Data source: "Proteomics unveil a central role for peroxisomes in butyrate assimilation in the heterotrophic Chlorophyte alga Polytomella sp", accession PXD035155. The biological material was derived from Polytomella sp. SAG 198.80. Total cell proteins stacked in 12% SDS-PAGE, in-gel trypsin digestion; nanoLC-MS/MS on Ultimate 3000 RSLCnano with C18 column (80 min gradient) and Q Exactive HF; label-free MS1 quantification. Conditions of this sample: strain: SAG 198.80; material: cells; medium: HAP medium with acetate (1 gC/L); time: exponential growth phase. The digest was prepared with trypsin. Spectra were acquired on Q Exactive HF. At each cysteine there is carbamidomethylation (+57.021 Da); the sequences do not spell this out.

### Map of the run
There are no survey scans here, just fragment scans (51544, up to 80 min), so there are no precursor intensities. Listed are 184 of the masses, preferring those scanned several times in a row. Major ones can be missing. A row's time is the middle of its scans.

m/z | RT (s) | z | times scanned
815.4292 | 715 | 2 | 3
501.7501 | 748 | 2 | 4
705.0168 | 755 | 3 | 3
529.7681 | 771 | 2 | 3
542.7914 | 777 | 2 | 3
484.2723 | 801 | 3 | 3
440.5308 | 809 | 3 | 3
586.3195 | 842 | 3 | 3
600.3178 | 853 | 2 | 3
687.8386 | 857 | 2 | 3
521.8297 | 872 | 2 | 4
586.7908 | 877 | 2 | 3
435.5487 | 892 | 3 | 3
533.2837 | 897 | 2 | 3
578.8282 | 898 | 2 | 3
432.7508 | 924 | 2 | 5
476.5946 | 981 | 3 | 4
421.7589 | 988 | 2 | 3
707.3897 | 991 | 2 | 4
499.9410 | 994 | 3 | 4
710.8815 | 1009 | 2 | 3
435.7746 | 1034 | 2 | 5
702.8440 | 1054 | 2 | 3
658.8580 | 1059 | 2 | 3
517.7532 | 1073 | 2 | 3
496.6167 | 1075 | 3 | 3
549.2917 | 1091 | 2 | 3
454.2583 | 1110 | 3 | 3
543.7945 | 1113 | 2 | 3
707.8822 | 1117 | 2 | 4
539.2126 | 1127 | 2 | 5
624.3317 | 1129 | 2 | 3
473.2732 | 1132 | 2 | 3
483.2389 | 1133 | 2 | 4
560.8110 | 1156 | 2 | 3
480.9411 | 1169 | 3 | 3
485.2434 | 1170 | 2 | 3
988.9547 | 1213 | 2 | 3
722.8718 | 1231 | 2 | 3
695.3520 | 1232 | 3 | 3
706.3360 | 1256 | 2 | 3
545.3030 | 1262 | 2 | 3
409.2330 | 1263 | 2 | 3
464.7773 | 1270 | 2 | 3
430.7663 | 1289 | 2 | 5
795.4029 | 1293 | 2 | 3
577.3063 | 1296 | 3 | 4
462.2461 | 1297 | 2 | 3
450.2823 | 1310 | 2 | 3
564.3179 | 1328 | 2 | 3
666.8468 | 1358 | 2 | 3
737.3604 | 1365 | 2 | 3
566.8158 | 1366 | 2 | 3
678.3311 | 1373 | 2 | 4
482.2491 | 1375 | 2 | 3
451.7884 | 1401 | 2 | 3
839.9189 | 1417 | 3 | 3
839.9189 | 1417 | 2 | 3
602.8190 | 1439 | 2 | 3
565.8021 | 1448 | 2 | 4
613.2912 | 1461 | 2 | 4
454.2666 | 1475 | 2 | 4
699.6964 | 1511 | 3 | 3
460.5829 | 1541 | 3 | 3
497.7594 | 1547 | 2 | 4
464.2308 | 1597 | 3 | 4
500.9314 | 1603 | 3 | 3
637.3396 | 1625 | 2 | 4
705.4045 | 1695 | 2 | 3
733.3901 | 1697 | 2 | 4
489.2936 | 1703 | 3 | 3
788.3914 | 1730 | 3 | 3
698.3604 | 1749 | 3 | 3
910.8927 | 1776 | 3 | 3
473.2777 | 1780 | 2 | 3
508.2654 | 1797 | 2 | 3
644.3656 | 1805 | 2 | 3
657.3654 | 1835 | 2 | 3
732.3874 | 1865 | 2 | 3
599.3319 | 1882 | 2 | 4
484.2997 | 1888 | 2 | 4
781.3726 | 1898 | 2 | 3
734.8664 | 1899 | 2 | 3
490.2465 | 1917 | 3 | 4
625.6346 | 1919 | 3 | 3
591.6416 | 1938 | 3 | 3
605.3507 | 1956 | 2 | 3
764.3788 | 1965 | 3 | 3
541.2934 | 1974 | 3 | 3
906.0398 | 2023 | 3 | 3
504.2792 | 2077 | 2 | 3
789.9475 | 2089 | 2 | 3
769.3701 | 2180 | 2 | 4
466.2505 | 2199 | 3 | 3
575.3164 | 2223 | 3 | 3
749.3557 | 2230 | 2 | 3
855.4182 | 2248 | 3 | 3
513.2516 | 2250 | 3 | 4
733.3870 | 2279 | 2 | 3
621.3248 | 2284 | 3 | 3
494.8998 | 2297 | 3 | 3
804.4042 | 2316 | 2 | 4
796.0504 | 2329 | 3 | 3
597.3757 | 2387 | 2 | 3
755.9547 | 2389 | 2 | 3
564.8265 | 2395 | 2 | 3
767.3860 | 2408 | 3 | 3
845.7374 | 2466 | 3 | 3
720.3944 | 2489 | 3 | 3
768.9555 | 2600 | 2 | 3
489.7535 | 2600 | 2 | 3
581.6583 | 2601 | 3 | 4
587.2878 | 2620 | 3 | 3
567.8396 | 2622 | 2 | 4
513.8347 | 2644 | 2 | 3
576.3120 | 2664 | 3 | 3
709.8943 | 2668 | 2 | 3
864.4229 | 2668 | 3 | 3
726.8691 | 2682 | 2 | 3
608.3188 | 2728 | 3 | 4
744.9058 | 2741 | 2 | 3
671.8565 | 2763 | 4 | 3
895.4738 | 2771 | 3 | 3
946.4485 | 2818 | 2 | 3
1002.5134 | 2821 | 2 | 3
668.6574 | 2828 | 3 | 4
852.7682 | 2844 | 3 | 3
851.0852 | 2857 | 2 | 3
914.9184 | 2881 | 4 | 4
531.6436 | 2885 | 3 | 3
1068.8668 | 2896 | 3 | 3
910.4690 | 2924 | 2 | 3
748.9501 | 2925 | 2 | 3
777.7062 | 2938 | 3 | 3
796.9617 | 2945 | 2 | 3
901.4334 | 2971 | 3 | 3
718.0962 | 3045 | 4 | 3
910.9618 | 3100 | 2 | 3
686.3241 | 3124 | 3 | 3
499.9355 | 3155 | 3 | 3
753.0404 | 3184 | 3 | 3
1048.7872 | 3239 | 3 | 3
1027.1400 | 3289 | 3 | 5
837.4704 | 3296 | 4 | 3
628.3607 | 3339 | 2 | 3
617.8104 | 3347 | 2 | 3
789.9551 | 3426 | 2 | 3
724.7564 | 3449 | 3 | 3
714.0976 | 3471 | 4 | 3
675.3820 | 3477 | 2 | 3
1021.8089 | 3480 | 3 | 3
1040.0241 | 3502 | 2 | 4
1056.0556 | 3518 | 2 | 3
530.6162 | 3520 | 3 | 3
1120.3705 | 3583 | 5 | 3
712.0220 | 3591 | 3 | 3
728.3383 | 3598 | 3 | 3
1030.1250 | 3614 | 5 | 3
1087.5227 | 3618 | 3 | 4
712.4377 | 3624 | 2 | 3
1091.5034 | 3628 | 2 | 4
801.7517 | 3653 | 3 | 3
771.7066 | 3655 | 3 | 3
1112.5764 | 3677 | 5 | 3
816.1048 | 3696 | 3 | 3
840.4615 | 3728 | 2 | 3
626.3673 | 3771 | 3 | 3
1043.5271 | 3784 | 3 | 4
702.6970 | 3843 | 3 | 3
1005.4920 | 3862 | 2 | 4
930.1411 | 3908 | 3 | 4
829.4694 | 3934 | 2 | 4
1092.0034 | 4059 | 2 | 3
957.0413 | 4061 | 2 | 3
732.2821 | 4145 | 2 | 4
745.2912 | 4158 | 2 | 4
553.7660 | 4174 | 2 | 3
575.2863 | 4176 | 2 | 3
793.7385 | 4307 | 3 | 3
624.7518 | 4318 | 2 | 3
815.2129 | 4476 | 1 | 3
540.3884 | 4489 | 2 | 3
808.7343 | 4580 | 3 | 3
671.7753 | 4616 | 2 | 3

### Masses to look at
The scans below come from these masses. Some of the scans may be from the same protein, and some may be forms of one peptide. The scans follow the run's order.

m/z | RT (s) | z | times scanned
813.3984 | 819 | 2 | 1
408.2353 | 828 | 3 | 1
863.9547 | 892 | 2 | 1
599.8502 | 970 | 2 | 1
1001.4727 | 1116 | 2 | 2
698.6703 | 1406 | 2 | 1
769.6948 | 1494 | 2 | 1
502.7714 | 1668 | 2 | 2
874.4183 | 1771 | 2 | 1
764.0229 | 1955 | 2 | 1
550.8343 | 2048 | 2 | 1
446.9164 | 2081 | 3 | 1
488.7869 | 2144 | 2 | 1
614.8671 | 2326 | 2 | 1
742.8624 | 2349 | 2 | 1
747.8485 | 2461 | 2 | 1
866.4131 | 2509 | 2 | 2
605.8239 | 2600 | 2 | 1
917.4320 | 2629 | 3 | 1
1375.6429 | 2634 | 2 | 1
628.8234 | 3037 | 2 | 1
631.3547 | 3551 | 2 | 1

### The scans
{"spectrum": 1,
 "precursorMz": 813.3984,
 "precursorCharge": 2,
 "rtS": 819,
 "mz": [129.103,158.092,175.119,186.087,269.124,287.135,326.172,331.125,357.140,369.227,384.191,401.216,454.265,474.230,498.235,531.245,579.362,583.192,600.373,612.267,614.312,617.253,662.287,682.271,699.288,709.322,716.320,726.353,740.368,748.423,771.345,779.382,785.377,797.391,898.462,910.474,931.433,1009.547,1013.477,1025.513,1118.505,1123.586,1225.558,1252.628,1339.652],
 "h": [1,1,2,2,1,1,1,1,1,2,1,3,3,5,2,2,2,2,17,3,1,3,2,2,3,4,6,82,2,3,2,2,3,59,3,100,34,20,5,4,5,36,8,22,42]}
Best match: NATSENVLAPNNPER, confident, 99%
Protein: endopeptidase La (PPAR00522_LOCUS12448, A0A7S0YLC6, Polytomella parva)
Annotated peaks:
ion	m/z
a2	158.092
y1	175.119
b2	186.087
b3-H2O	269.124
b3	287.135
SEN internal	331.125
b4-NH3	357.140
y3-NH3	384.191
y3	401.216
y4-NH3	498.235
b6	617.253
b7-NH3	699.288
y6-NH3	709.322
b7	716.320
y6	726.353
y7-H2O	779.382
y7	797.391
y8	910.474
y9	1009.547
y10	1123.586
y11	1252.628
y12	1339.652

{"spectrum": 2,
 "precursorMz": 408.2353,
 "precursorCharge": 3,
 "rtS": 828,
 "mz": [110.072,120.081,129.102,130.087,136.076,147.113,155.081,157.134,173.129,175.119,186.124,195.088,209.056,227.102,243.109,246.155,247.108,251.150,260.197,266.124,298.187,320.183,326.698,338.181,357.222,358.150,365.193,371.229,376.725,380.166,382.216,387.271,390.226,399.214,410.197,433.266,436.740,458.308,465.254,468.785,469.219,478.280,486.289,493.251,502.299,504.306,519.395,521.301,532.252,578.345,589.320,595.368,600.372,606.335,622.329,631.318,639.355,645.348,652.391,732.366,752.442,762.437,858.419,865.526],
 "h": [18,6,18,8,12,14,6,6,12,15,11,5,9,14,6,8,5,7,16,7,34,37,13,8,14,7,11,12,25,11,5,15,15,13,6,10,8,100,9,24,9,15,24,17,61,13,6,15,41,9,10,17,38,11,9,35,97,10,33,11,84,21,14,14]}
Best match: NTAALLHNQLK, confident, 99%
Protein: RNA helicase (PPAR00522_LOCUS22734, A0A7S0YU80, Polytomella parva)
Annotated peaks:
ion	m/z
imm. H	110.072
y1-H2O	129.102
y1-NH3	130.087
y1	147.113
y2	260.197
y5 2+	320.183
LHN internal	365.193
y3-NH3	371.229
y6 2+	376.725
HNQ internal	380.166
y7 2+	433.266
y8 2+	468.785
LLHN internal	478.280
LHNQ internal	493.251
y4	502.299
y9 2+	504.306
y5-NH3	622.329
y5	639.355
y6	752.442
y7	865.526

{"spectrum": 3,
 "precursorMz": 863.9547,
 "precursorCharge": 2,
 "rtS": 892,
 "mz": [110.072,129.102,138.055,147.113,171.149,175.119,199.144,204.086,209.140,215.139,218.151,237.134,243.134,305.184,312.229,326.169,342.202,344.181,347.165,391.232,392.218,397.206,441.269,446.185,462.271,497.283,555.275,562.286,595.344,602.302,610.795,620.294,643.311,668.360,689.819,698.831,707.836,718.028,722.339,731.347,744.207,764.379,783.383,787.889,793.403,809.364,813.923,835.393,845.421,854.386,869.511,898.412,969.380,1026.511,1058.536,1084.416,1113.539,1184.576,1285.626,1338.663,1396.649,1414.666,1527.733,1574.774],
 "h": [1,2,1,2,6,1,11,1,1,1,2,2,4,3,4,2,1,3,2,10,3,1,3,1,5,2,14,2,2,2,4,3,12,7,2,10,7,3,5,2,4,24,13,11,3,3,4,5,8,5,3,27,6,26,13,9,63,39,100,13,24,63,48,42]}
Best match: VVIETASKDDIYSSAK via the M+1 peak, confident, 99%
Protein: RNA helicase (PPAR00522_LOCUS22734, A0A7S0YU80, Polytomella parva)
Annotated peaks:
ion	m/z
y1-H2O	129.102
y1	147.113
a2	171.149
b2	199.144
IE-CO internal	215.139
y2	218.151
IE internal	243.134
y3	305.184
b3	312.229
IET-H2O internal	326.169
VIE internal	342.202
IET internal	344.181
y4	392.218
b4	441.269
SKDD internal	446.185
y5	555.275
b6-H2O	595.344
y12 2+	643.311
y6	668.360
y13-H2O 2+	698.831
y13 2+	707.836
y14 2+	764.379
y7	783.383
y15 2+	813.923
y8	898.412
y9	1026.511
b10	1058.536
y10	1113.539
y11	1184.576
y12	1285.626
y13-H2O	1396.649
y13	1414.666
y14	1527.733

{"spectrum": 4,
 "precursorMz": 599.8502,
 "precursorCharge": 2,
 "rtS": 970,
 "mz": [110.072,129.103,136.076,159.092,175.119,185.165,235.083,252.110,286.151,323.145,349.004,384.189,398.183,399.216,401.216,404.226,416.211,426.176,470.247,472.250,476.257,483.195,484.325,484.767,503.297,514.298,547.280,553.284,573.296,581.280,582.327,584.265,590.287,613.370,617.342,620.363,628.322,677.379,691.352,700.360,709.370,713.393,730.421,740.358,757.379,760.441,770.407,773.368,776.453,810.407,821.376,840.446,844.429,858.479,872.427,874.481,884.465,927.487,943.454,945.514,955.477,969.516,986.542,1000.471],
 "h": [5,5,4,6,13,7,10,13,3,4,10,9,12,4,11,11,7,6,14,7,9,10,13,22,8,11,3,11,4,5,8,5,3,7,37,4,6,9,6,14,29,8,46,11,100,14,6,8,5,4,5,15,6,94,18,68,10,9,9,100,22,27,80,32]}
Best match: VLQQLNVTQR, confident, 99%
Protein: endopeptidase La (PPAR00522_LOCUS12448, A0A7S0YLC6, Polytomella parva)
Annotated peaks:
ion	m/z
y1	175.119
a2	185.165
y2-NH3	286.151
y3	404.226
y8-H2O 2+	484.767
y4	503.297
y5	617.342
y6-NH3	713.393
y6	730.421
y7	858.479
y8-NH3	969.516
y8	986.542

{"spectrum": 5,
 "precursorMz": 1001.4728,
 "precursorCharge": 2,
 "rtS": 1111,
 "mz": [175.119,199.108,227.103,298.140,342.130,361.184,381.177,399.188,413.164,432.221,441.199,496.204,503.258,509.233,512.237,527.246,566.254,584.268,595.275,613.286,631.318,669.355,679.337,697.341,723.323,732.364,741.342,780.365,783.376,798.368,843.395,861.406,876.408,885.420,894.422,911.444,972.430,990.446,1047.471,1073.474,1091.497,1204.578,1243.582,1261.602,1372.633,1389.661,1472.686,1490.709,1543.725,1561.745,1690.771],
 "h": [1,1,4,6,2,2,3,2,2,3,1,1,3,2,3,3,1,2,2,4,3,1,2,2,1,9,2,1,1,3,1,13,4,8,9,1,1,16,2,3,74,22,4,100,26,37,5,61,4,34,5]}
Best match: VDPEATQGITEETQAAADR, confident, 99%
Protein: Uncharacterized protein (PPAR00522_LOCUS21544, A0A7S0YQL0, Polytomella parva)
Annotated peaks:
ion	m/z
y1	175.119
PE-CO internal	199.108
PE internal	227.103
PEA internal	298.140
DPE internal	342.130
y3	361.184
PEAT internal	399.188
DPEA internal	413.164
y4	432.221
b4	441.199
y5	503.258
b5	512.237
PEATQ internal	527.246
PEATQG internal	584.268
b6-H2O	595.275
b6	613.286
y6	631.318
y7	732.364
b7	741.342
b8	798.368
y8-H2O	843.395
y8	861.406
y17-H2O 2+	885.420
y17 2+	894.422
b9	911.444
y9-H2O	972.430
y9	990.446
y10	1091.497
y11	1204.578
y12-H2O	1243.582
y12	1261.602
y13-NH3	1372.633
y13	1389.661
y14-H2O	1472.686
y14	1490.709
y15-H2O	1543.725
y15	1561.745

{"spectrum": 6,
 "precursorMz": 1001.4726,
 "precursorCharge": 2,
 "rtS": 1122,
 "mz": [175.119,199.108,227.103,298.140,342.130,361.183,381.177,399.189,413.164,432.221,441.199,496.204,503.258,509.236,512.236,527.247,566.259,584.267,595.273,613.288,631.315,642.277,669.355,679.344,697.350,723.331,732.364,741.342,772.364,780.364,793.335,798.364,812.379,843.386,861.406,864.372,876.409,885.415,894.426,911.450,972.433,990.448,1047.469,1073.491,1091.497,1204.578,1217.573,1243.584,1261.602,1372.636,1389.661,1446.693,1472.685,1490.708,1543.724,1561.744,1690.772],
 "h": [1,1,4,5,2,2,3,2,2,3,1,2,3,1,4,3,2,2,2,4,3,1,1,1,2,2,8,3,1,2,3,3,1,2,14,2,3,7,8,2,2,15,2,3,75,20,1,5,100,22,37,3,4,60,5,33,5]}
Same precursor as scan 5 and at about the same time. Recurring here: that scan's y9, y10, y11, y12, y13, y14, y15 and y17 2+.
Best match: VDPEATQGITEETQAAADR, confident, 99%
Protein: Uncharacterized protein (PPAR00522_LOCUS21544, A0A7S0YQL0, Polytomella parva)
Annotated peaks:
ion	m/z
y1	175.119
PE-CO internal	199.108
PE internal	227.103
PEA internal	298.140
DPE internal	342.130
y3	361.183
PEAT internal	399.189
DPEA internal	413.164
y4	432.221
b4	441.199
y5	503.258
b5	512.236
PEATQ internal	527.247
PEATQG internal	584.267
b6-H2O	595.273
b6	613.288
y6	631.315
b7-H2O	723.331
y7	732.364
b7	741.342
y15-H2O 2+	772.364
b8	798.364
y8	861.406
y17-H2O 2+	885.415
y17 2+	894.426
b9	911.450
y9-H2O	972.433
y9	990.448
y10-H2O	1073.491
y10	1091.497
y11	1204.578
y12-H2O	1243.584
y12	1261.602
y13-NH3	1372.636
y13	1389.661
y14-H2O	1472.685
y14	1490.708
y15-H2O	1543.724
y15	1561.744

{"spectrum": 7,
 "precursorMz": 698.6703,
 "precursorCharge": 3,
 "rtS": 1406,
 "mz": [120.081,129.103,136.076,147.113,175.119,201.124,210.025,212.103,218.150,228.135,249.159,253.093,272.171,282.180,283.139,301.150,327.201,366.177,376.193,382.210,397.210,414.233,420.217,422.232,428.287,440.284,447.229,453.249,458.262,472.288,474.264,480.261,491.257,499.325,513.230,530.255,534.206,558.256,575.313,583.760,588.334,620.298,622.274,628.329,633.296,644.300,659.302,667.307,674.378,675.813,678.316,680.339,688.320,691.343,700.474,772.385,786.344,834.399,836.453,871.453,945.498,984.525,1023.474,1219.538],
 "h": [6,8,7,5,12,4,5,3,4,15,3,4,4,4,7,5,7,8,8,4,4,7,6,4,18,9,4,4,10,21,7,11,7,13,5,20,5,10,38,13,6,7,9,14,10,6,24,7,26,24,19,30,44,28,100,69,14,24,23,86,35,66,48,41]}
Best match: unassigned

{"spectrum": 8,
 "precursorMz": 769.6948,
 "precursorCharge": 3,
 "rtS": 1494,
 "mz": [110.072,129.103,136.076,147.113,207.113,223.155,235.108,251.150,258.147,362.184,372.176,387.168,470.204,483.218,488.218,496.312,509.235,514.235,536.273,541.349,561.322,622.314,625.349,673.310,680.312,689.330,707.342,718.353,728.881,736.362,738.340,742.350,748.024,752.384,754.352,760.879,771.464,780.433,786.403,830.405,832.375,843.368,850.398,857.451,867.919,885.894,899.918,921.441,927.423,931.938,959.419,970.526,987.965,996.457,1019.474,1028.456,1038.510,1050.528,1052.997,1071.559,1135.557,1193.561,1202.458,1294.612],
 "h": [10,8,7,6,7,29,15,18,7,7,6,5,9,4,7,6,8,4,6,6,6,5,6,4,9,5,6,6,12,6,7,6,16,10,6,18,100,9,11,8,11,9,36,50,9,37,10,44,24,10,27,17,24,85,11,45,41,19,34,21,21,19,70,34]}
Best match: HIEEINAGETERFEDM(+15.99)LEK via the M+1 peak, fairly confident, 90%
Protein: RNA helicase (PPAR00522_LOCUS22734, A0A7S0YU80, Polytomella parva)
Annotated peaks:
ion	m/z
imm. H	110.072
y1-H2O	129.103
y1	147.113
a2	223.155
b2	251.150
y2-H2O	258.147
b3-H2O	362.184
IEE internal	372.176
b4	509.235
y4	536.273
b5	622.314
b6-H2O	718.353
b6	736.362
prec-CH4SO 3+	748.024
b15 2+	885.894
y7	927.423
b16 2+	959.419
y17-CH4SO 2+	996.457
y17 2+	1028.456

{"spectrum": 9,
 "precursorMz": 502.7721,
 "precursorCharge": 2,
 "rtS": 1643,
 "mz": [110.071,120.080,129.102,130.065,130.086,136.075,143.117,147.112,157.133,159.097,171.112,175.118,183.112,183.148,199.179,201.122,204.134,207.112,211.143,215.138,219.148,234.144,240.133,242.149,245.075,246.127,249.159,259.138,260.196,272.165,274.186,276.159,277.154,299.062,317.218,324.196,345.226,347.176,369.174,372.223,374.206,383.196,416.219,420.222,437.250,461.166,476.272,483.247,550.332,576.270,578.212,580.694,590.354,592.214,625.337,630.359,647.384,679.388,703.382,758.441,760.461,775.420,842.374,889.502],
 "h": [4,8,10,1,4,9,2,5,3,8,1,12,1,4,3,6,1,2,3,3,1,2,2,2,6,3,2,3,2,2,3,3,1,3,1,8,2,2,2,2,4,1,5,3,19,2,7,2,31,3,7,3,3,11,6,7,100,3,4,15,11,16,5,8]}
Best match: EDLPLYVR, confident, 99%
Protein: Stalled ribosome sensor GCN1-like HEAT repeats region domain-containing protein (PPAR00522_LOCUS4136, A0A7S0YBW0, Polytomella parva)
Annotated peaks:
ion	m/z
imm. Y	136.075
y1	175.118
LP-CO internal	183.148
LP internal	211.143
b2	245.075
LY-CO internal	249.159
y2	274.186
LY internal	277.154
y5 2+	324.196
y6-NH3 2+	372.223
PLY internal	374.206
y3-NH3	420.222
y3	437.250
y4	550.332
y5-NH3	630.359
y5	647.384
y6	760.461

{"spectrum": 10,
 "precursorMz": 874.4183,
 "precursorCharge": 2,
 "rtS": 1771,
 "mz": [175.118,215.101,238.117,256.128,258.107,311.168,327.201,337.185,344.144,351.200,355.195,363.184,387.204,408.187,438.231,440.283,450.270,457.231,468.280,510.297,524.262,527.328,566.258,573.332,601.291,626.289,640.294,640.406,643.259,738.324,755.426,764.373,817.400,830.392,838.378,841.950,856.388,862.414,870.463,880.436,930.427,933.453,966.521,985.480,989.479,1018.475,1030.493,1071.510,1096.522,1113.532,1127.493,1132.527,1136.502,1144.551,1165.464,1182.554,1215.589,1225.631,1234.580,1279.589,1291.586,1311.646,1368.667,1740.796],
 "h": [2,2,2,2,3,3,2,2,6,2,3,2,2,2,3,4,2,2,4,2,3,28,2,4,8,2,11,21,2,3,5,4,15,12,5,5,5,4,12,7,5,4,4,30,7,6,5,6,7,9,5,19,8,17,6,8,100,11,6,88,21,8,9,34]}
Best match: DVEIM(+15.99)NSITQYYQK, fairly confident, 90%
Protein: RNA helicase (PPAR00522_LOCUS22734, A0A7S0YU80, Polytomella parva)
Annotated peaks:
ion	m/z
b2	215.101
b3	344.144
y3	438.231
b4	457.231
y4	601.291
y6	830.392
y8	1030.493
y9	1144.551
y10	1291.586

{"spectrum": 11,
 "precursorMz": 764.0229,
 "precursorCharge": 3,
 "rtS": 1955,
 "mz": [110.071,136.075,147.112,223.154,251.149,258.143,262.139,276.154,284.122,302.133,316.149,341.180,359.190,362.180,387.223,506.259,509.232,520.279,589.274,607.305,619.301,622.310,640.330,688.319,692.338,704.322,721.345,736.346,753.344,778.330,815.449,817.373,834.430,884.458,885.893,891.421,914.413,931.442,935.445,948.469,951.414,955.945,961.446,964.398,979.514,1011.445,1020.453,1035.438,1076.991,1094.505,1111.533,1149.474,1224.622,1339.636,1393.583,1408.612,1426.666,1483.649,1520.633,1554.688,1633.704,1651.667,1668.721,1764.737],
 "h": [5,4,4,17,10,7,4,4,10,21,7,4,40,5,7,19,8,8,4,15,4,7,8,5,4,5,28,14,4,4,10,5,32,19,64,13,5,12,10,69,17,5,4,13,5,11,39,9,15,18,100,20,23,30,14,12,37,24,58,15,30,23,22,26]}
Best match: HIEEINAGETERFEDMLEK, confident, 99%
Protein: RNA helicase (PPAR00522_LOCUS22734, A0A7S0YU80, Polytomella parva)
Annotated peaks:
ion	m/z
imm. H	110.071
y1	147.112
a2	223.154
b2	251.149
y2-H2O	258.143
y2	276.154
b3-H2O	362.180
b4	509.232
y4	520.279
b5	622.310
b6	736.346
b15 2+	885.893
y15 2+	891.421
b16 2+	951.414
y16 2+	955.945
y17-H2O 2+	1011.445
y17 2+	1020.453
y18 2+	1076.991
b10	1094.505
y11-H2O	1408.612
y11	1426.666
y12	1483.649
y13	1554.688
y14	1668.721
Likely also present: VSDLYNLNTFPDK [z=2] - y2 262.139, b3 302.133, y3 359.190, y4 506.259, y5 607.305, y6 721.345, y7 834.430, y8 948.469, y9 1111.533, y10 1224.622, y11 1339.636

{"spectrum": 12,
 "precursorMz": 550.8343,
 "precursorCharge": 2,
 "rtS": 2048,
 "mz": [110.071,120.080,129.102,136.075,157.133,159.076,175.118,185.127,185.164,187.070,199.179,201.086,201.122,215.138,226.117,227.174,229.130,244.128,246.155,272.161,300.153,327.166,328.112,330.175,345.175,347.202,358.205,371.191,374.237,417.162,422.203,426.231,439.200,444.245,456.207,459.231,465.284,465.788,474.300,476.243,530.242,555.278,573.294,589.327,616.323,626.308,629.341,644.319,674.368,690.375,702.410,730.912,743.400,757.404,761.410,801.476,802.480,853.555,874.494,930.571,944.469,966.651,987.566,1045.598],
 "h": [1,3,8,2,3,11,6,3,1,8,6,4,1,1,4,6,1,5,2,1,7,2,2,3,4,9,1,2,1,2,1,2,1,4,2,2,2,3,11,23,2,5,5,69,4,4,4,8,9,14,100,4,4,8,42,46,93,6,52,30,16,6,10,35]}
Best match: ILIATDVLSR, confident, 99%
Protein: RNA helicase (PPAR00522_LOCUS22734, A0A7S0YU80, Polytomella parva)
Annotated peaks:
ion	m/z
y1	175.118
a2	199.179
b2	227.174
y3-NH3	358.205
y4	474.300
y5	589.327
y6	690.375
y7-H2O	743.400
y7	761.410
y8	874.494

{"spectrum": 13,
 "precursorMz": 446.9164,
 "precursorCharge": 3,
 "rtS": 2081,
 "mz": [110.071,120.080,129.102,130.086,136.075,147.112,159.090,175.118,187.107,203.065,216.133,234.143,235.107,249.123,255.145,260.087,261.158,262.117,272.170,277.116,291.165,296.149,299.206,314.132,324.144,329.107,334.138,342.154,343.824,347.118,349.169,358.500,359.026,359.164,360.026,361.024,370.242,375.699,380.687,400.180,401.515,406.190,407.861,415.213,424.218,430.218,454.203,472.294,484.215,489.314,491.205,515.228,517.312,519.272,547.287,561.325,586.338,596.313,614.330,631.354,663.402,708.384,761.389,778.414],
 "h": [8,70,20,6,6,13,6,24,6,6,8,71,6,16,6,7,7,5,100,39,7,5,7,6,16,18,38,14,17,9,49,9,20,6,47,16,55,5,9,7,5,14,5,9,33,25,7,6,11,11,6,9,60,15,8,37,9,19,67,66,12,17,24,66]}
Best match: KGIAFNFIVDSK, confident, 99%
Protein: RNA helicase (PPAR00522_LOCUS22734, A0A7S0YU80, Polytomella parva)
Annotated peaks:
ion	m/z
imm. F	120.080
y1-H2O	129.102
y1-NH3	130.086
y1	147.112
DS internal	203.065
y2-H2O	216.133
y2	234.143
FI internal	261.158
FN internal	262.117
b3	299.206
y3	349.169
b4	370.242
IVDS internal	415.213
a5	489.314
b5	517.312
y5	561.325
b6-NH3	614.330
b6	631.354
y6	708.384
b7-NH3	761.389
b7	778.414

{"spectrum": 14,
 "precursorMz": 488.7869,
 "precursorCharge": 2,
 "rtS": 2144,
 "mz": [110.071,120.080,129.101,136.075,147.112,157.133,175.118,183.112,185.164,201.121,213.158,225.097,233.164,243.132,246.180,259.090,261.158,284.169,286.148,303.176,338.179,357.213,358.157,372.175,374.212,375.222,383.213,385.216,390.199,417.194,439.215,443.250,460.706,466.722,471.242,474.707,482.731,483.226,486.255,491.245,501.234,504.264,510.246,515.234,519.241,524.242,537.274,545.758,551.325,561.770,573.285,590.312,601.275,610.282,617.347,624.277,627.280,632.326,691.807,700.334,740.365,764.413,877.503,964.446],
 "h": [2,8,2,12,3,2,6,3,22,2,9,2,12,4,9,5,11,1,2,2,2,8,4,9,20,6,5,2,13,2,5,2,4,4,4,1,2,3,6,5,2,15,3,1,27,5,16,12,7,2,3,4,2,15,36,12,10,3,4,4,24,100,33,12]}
Best match: VLFLEEVK, confident, 99%
Protein: RNA helicase (PPAR00522_LOCUS22734, A0A7S0YU80, Polytomella parva)
Annotated peaks:
ion	m/z
imm. F	120.080
y1-H2O	129.101
y1	147.112
a2	185.164
b2	213.158
LF-CO internal	233.164
LE internal	243.132
y2	246.180
EE internal	259.090
LF internal	261.158
y3-H2O	357.213
EEV internal	358.157
LEE internal	372.175
y3	375.222
FLE internal	390.199
LEEV internal	471.242
y4-H2O	486.255
y4	504.264
FLEE internal	519.241
y5	617.347
y6	764.413
y7	877.503

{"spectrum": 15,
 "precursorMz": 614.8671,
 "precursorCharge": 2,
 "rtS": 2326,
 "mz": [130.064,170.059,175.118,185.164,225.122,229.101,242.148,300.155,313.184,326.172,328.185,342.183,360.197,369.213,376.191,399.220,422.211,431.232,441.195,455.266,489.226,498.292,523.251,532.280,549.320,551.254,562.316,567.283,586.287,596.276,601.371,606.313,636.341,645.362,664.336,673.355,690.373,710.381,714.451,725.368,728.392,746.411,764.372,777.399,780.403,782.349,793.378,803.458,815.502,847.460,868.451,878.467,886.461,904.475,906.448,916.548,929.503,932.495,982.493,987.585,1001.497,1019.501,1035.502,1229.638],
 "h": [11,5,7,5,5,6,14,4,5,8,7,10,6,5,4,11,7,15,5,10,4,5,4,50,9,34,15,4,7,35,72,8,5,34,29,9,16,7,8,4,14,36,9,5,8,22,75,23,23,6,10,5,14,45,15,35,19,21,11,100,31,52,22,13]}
Best match: IQATTLPMILK, confident, 99%
Protein: RNA helicase (PPAR00522_LOCUS22734, A0A7S0YU80, Polytomella parva)
Annotated peaks:
ion	m/z
b2-NH3	225.122
b2	242.148
b3	313.184
LPM internal	342.183
LPMI internal	455.266
y10-H2O 2+	549.320
y5	601.371
y6	714.451
y7	815.502
y8	916.548
y9	987.585

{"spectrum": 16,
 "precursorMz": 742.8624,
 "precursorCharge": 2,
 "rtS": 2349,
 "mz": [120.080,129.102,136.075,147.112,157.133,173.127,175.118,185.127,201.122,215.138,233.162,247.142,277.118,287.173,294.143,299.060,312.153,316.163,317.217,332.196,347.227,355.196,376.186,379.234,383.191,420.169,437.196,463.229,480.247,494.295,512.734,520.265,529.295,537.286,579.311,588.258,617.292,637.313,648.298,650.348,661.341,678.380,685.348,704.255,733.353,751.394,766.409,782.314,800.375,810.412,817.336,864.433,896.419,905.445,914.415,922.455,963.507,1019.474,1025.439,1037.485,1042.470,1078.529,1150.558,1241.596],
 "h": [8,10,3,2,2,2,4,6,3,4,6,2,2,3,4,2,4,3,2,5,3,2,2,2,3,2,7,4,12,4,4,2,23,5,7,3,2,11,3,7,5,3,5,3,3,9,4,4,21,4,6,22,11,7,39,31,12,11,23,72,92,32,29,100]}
Best match: ELSIQNYTVMMR, confident, 99%
Protein: RNA helicase (PPAR00522_LOCUS22734, A0A7S0YU80, Polytomella parva)
Annotated peaks:
ion	m/z
imm. Y	136.075
y1	175.118
a2	215.138
b3-H2O	312.153
y3-NH3	420.169
y3	437.196
y8-H2O 2+	512.734
y5	637.313
b6	685.348
y6	800.375
y7	914.415
y8-NH3	1025.439
y8	1042.470

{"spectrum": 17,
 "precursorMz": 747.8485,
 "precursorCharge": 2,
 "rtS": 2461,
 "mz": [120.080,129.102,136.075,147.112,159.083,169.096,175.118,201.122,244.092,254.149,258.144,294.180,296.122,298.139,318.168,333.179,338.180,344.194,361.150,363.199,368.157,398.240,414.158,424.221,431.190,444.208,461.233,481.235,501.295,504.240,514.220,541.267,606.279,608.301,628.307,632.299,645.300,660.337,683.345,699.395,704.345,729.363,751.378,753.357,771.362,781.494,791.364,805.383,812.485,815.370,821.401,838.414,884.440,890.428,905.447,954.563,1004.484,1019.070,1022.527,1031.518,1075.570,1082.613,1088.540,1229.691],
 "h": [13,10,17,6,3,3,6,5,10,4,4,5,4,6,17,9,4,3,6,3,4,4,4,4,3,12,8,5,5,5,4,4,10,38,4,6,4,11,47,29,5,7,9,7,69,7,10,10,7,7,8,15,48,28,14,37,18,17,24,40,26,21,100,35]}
Best match: GDAYGFLYFQGEK, confident, 99%
Protein: Uncharacterized protein (PPAR00522_LOCUS293, A0A7S0UM05, Polytomella parva)
Annotated peaks:
ion	m/z
imm. F	120.080
y1-H2O	129.102
imm. Y	136.075
y1	147.112
b3	244.092
y2-H2O	258.144
y3	333.179
YGF internal	368.157
FLY internal	424.221
y4-NH3	444.208
y4	461.233
y5	608.301
y6-H2O	753.357
y6	771.362
y7	884.440
y8	1031.518
y9	1088.540

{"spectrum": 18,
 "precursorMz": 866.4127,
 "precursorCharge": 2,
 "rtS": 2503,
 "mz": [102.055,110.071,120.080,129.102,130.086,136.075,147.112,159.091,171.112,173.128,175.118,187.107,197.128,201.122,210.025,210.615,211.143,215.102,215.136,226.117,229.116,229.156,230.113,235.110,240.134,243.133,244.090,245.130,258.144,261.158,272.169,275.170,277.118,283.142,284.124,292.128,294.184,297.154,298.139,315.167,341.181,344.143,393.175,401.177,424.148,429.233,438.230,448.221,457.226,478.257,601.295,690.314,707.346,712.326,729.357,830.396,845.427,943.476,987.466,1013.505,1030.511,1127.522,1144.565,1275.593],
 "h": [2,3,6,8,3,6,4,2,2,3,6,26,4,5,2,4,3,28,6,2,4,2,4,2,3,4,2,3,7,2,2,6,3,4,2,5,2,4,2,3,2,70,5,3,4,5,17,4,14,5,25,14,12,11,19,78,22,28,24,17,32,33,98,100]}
Relative to scan 10, the neutral mass is about 16.01 Da lighter. Recurring here: that scan's b2, b3, b4, y3, y4, y6, y8 and y9. Moved by the same mass: that scan's y10 to 1275.593.
Best match: DVEIMNSITQYYQK, confident, 99%
Protein: RNA helicase (PPAR00522_LOCUS22734, A0A7S0YU80, Polytomella parva)
Annotated peaks:
ion	m/z
imm. E	102.055
y1-H2O	129.102
y1-NH3	130.086
imm. Y	136.075
y1	147.112
SI-CO internal	173.128
a2	187.107
IT-H2O internal	197.128
SI internal	201.122
b2	215.102
IT internal	215.136
VE internal	229.116
TQ internal	230.113
EI internal	243.133
IM internal	245.130
y2-NH3	258.144
y2	275.170
QY internal	292.128
b3	344.143
TQY internal	393.175
a4	429.233
y3	438.230
b4	457.226
y4	601.295
y5-NH3	712.326
y5	729.357
y6	830.396
y7	943.476
y8-NH3	1013.505
y8	1030.511
y9-NH3	1127.522
y9	1144.565
y10	1275.593

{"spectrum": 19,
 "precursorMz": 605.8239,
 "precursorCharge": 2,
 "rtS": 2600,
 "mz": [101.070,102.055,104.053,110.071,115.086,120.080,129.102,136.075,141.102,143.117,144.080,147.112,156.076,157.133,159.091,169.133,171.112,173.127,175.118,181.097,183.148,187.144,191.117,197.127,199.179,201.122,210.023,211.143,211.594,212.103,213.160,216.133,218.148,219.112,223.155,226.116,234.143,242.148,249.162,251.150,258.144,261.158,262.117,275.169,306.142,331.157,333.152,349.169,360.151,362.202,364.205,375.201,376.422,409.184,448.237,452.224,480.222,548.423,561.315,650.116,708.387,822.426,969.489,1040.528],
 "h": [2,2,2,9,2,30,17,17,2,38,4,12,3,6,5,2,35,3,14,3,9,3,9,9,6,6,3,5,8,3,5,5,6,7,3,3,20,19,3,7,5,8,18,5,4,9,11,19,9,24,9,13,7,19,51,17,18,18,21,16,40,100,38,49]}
Relative to scan 13, the neutral mass is about 128.09 Da lighter. The peaks in common include that scan's y1, y2, y3, y5 and y6. Moved by the same mass: scan 13's b3 to 171.112 (b2 here), b4 to 242.148 (b3 here).
Best match: GIAFNFIVDSK, confident, 99%
Protein: RNA helicase (PPAR00522_LOCUS22734, A0A7S0YU80, Polytomella parva)
Annotated peaks:
ion	m/z
imm. F	120.080
y1-H2O	129.102
a2	143.117
y1	147.112
b2	171.112
AF-CO internal	191.117
IV internal	213.160
y2-H2O	216.133
AF internal	219.112
y2	234.143
b3	242.148
FI internal	261.158
FN internal	262.117
y3-H2O	331.157
AFN internal	333.152
y3	349.169
NFI internal	375.201
FNF internal	409.184
y4	448.237
AFNF internal	480.222
y5	561.315
y6	708.387
y7	822.426
y8	969.489
y9	1040.528

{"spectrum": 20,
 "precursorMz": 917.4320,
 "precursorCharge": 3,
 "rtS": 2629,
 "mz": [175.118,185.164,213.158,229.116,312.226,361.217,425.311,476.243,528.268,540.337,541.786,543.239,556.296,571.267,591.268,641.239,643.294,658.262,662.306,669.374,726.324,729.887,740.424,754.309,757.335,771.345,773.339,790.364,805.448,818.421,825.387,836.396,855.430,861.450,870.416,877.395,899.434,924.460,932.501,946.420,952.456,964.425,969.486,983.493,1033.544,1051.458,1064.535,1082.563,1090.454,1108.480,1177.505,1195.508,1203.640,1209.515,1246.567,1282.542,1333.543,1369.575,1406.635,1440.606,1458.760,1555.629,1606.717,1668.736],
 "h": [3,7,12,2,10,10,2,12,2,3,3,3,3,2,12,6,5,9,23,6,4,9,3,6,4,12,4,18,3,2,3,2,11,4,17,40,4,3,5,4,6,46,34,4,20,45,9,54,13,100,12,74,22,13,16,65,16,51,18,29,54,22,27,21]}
Best match: VIVLDEADNILDASSSGSSSQADDSVR, confident, 99%
Protein: RNA helicase (PPAR00522_LOCUS22734, A0A7S0YU80, Polytomella parva)
Annotated peaks:
ion	m/z
y1	175.118
a2	185.164
b2	213.158
LD internal	229.116
b3	312.226
y3	361.217
b4	425.311
y4	476.243
b5	540.337
y5	591.268
y6	662.306
b6	669.374
y7-NH3	773.339
y7	790.364
b8	855.430
y8	877.395
y9-H2O	946.420
b9-NH3	952.456
y9	964.425
b9	969.486
y10	1051.458
b10	1082.563
y11	1108.480
y12-H2O	1177.505
y12	1195.508
y13	1282.542
y14	1369.575
y15	1440.606
y16	1555.629
y17	1668.736

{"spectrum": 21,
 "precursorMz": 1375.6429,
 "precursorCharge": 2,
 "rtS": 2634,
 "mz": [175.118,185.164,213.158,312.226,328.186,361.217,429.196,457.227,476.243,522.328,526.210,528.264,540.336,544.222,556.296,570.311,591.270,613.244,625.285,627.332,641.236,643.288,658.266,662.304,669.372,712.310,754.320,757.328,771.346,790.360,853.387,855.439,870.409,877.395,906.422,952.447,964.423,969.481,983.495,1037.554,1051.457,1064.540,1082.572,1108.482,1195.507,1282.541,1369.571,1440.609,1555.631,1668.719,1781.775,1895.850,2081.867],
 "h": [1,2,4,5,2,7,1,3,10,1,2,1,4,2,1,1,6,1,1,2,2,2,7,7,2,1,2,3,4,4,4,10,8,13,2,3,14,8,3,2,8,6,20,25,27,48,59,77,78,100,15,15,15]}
The same neutral mass as scan 20, in a different charge state and at about the same time. The peaks in common include scan 20's y10, y11, y12, y13, y14, y15, y16 and y17.
Best match: VIVLDEADNILDASSSGSSSQADDSVR, confident, 99%
Protein: RNA helicase (PPAR00522_LOCUS22734, A0A7S0YU80, Polytomella parva)
Annotated peaks:
ion	m/z
y1	175.118
a2	185.164
b2	213.158
b3	312.226
VLD internal	328.186
y3	361.217
LDEA internal	429.196
VLDE internal	457.227
y4	476.243
b5-H2O	522.328
b5	540.336
y5	591.270
y6	662.304
b6	669.372
y7	790.360
b8	855.439
y8	877.395
b9-NH3	952.447
y9	964.423
b9	969.481
y10	1051.457
b10	1082.572
y11	1108.482
y12	1195.507
y13	1282.541
y14	1369.571
y15	1440.609
y16	1555.631
y17	1668.719
y19	1895.850

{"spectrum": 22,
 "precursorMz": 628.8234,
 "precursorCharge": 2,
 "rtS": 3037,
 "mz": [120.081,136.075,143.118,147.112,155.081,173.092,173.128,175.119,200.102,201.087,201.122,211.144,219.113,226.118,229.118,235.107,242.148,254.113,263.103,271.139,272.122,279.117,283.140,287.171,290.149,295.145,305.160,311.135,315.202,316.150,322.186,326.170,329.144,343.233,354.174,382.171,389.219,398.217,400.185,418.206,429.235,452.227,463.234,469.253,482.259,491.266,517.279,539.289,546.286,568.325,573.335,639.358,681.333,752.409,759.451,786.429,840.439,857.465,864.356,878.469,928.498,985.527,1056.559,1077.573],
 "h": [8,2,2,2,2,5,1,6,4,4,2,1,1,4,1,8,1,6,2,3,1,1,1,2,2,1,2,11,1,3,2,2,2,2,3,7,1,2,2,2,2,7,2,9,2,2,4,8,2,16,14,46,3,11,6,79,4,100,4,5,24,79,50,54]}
Best match: EAAGAAFAVFFR, confident, 99%
Protein: Stalled ribosome sensor GCN1-like HEAT repeats region domain-containing protein (PPAR00522_LOCUS4136, A0A7S0YBW0, Polytomella parva)
Annotated peaks:
ion	m/z
imm. F	120.081
a2	173.092
y1	175.119
AAG internal	200.102
b2	201.087
AF internal	219.113
b3-H2O	254.113
AAGA internal	271.139
b3	272.122
AAF internal	290.149
FF internal	295.145
y2-NH3	305.160
b4-H2O	311.135
y2	322.186
b4	329.144
b5-H2O	382.171
AFAV internal	389.219
b5	400.185
y7 2+	429.235
y3-NH3	452.227
y3	469.253
y4	568.325
y5	639.358
y6	786.429
y7-NH3	840.439
y7	857.465
y8	928.498
y9	985.527
y10	1056.559

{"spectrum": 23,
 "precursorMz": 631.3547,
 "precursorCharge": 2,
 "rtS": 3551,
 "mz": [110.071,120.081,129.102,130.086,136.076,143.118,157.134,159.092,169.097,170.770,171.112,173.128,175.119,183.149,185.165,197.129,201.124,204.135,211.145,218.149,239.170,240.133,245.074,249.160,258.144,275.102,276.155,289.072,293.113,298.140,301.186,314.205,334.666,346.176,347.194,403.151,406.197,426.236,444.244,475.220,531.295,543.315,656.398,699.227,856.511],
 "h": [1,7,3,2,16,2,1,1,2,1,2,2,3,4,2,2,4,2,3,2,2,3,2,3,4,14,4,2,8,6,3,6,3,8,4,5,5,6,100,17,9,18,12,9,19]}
Best match: (+42.01)-SYLSLLVPAEK, confident, 99%
Protein: Uncharacterized protein (PPAR00522_LOCUS293, A0A7S0UM05, Polytomella parva)
Annotated peaks:
ion	m/z
y1-H2O	129.102
y1-NH3	130.086
imm. Y	136.076
PA internal	169.097
LS-CO internal	173.128
VP internal	197.129
LS internal	201.124
y2-H2O	258.144
b2-H2O	275.102
y2	276.155
b2	293.113
PAE internal	298.140
LSL internal	314.205
y3	347.194
b3	406.197
y4-H2O	426.236
y4	444.244
b4-H2O	475.220
y5	543.315
y6	656.398
y8	856.511

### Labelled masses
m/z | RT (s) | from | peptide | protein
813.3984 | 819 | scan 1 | NATSENVLAPNNPER | endopeptidase La (A0A7S0YLC6)
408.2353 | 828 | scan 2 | NTAALLHNQLK | RNA helicase (A0A7S0YU80)
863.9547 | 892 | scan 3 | VVIETASKDDIYSSAK via the M+1 peak | RNA helicase (A0A7S0YU80)
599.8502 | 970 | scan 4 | VLQQLNVTQR | endopeptidase La (A0A7S0YLC6)
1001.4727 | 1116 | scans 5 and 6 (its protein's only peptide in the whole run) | VDPEATQGITEETQAAADR | Uncharacterized protein (A0A7S0YQL0) (rests on one peptide)
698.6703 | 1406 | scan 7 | not assigned | -
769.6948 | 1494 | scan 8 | HIEEINAGETERFEDM(+15.99)LEK via the M+1 peak | RNA helicase (A0A7S0YU80)
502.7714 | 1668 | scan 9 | EDLPLYVR | Stalled ribosome sensor GCN1-like HEAT repeats region domain-containing protein (A0A7S0YBW0)
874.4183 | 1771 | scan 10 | DVEIM(+15.99)NSITQYYQK | RNA helicase (A0A7S0YU80)
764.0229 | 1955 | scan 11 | HIEEINAGETERFEDMLEK | RNA helicase (A0A7S0YU80)
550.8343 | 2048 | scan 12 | ILIATDVLSR | RNA helicase (A0A7S0YU80)
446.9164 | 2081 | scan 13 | KGIAFNFIVDSK | RNA helicase (A0A7S0YU80)
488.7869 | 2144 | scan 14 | VLFLEEVK | RNA helicase (A0A7S0YU80)
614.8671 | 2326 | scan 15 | IQATTLPMILK | RNA helicase (A0A7S0YU80)
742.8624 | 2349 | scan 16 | ELSIQNYTVMMR | RNA helicase (A0A7S0YU80)
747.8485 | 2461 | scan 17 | GDAYGFLYFQGEK | Uncharacterized protein (A0A7S0UM05)
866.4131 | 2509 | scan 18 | DVEIMNSITQYYQK | RNA helicase (A0A7S0YU80)
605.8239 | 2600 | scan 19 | GIAFNFIVDSK | RNA helicase (A0A7S0YU80)
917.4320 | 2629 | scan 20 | VIVLDEADNILDASSSGSSSQADDSVR | RNA helicase (A0A7S0YU80)
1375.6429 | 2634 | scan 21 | VIVLDEADNILDASSSGSSSQADDSVR | RNA helicase (A0A7S0YU80)
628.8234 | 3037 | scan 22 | EAAGAAFAVFFR | Stalled ribosome sensor GCN1-like HEAT repeats region domain-containing protein (A0A7S0YBW0)
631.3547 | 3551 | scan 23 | (+42.01)-SYLSLLVPAEK | Uncharacterized protein (A0A7S0UM05)

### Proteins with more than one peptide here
- Scans 1 and 4: 2 peptides of endopeptidase La (PPAR00522_LOCUS12448, A0A7S0YLC6, Polytomella parva). These scans cover residues 53-67 and 257-266 of its 869 residues.
- Scans 2, 3, 8, 10, 11, 12, 13, 14, 15, 16, 18, 19, 20 and 21: 11 peptides of RNA helicase (PPAR00522_LOCUS22734, A0A7S0YU80, Polytomella parva). These scans cover residues 29-44, 71-81, 126-137, 179-213, 305-315, 347-356 and 397-441 of its 451 residues.
- Scans 9 and 22: 2 peptides of Stalled ribosome sensor GCN1-like HEAT repeats region domain-containing protein (PPAR00522_LOCUS4136, A0A7S0YBW0, Polytomella parva). These scans cover residues 345-356 and 652-659 of its 1078 residues.
- Scans 17 and 23: 2 peptides of Uncharacterized protein (PPAR00522_LOCUS293, A0A7S0UM05, Polytomella parva). These scans cover residues 2-12 and 59-71 of its 122 residues.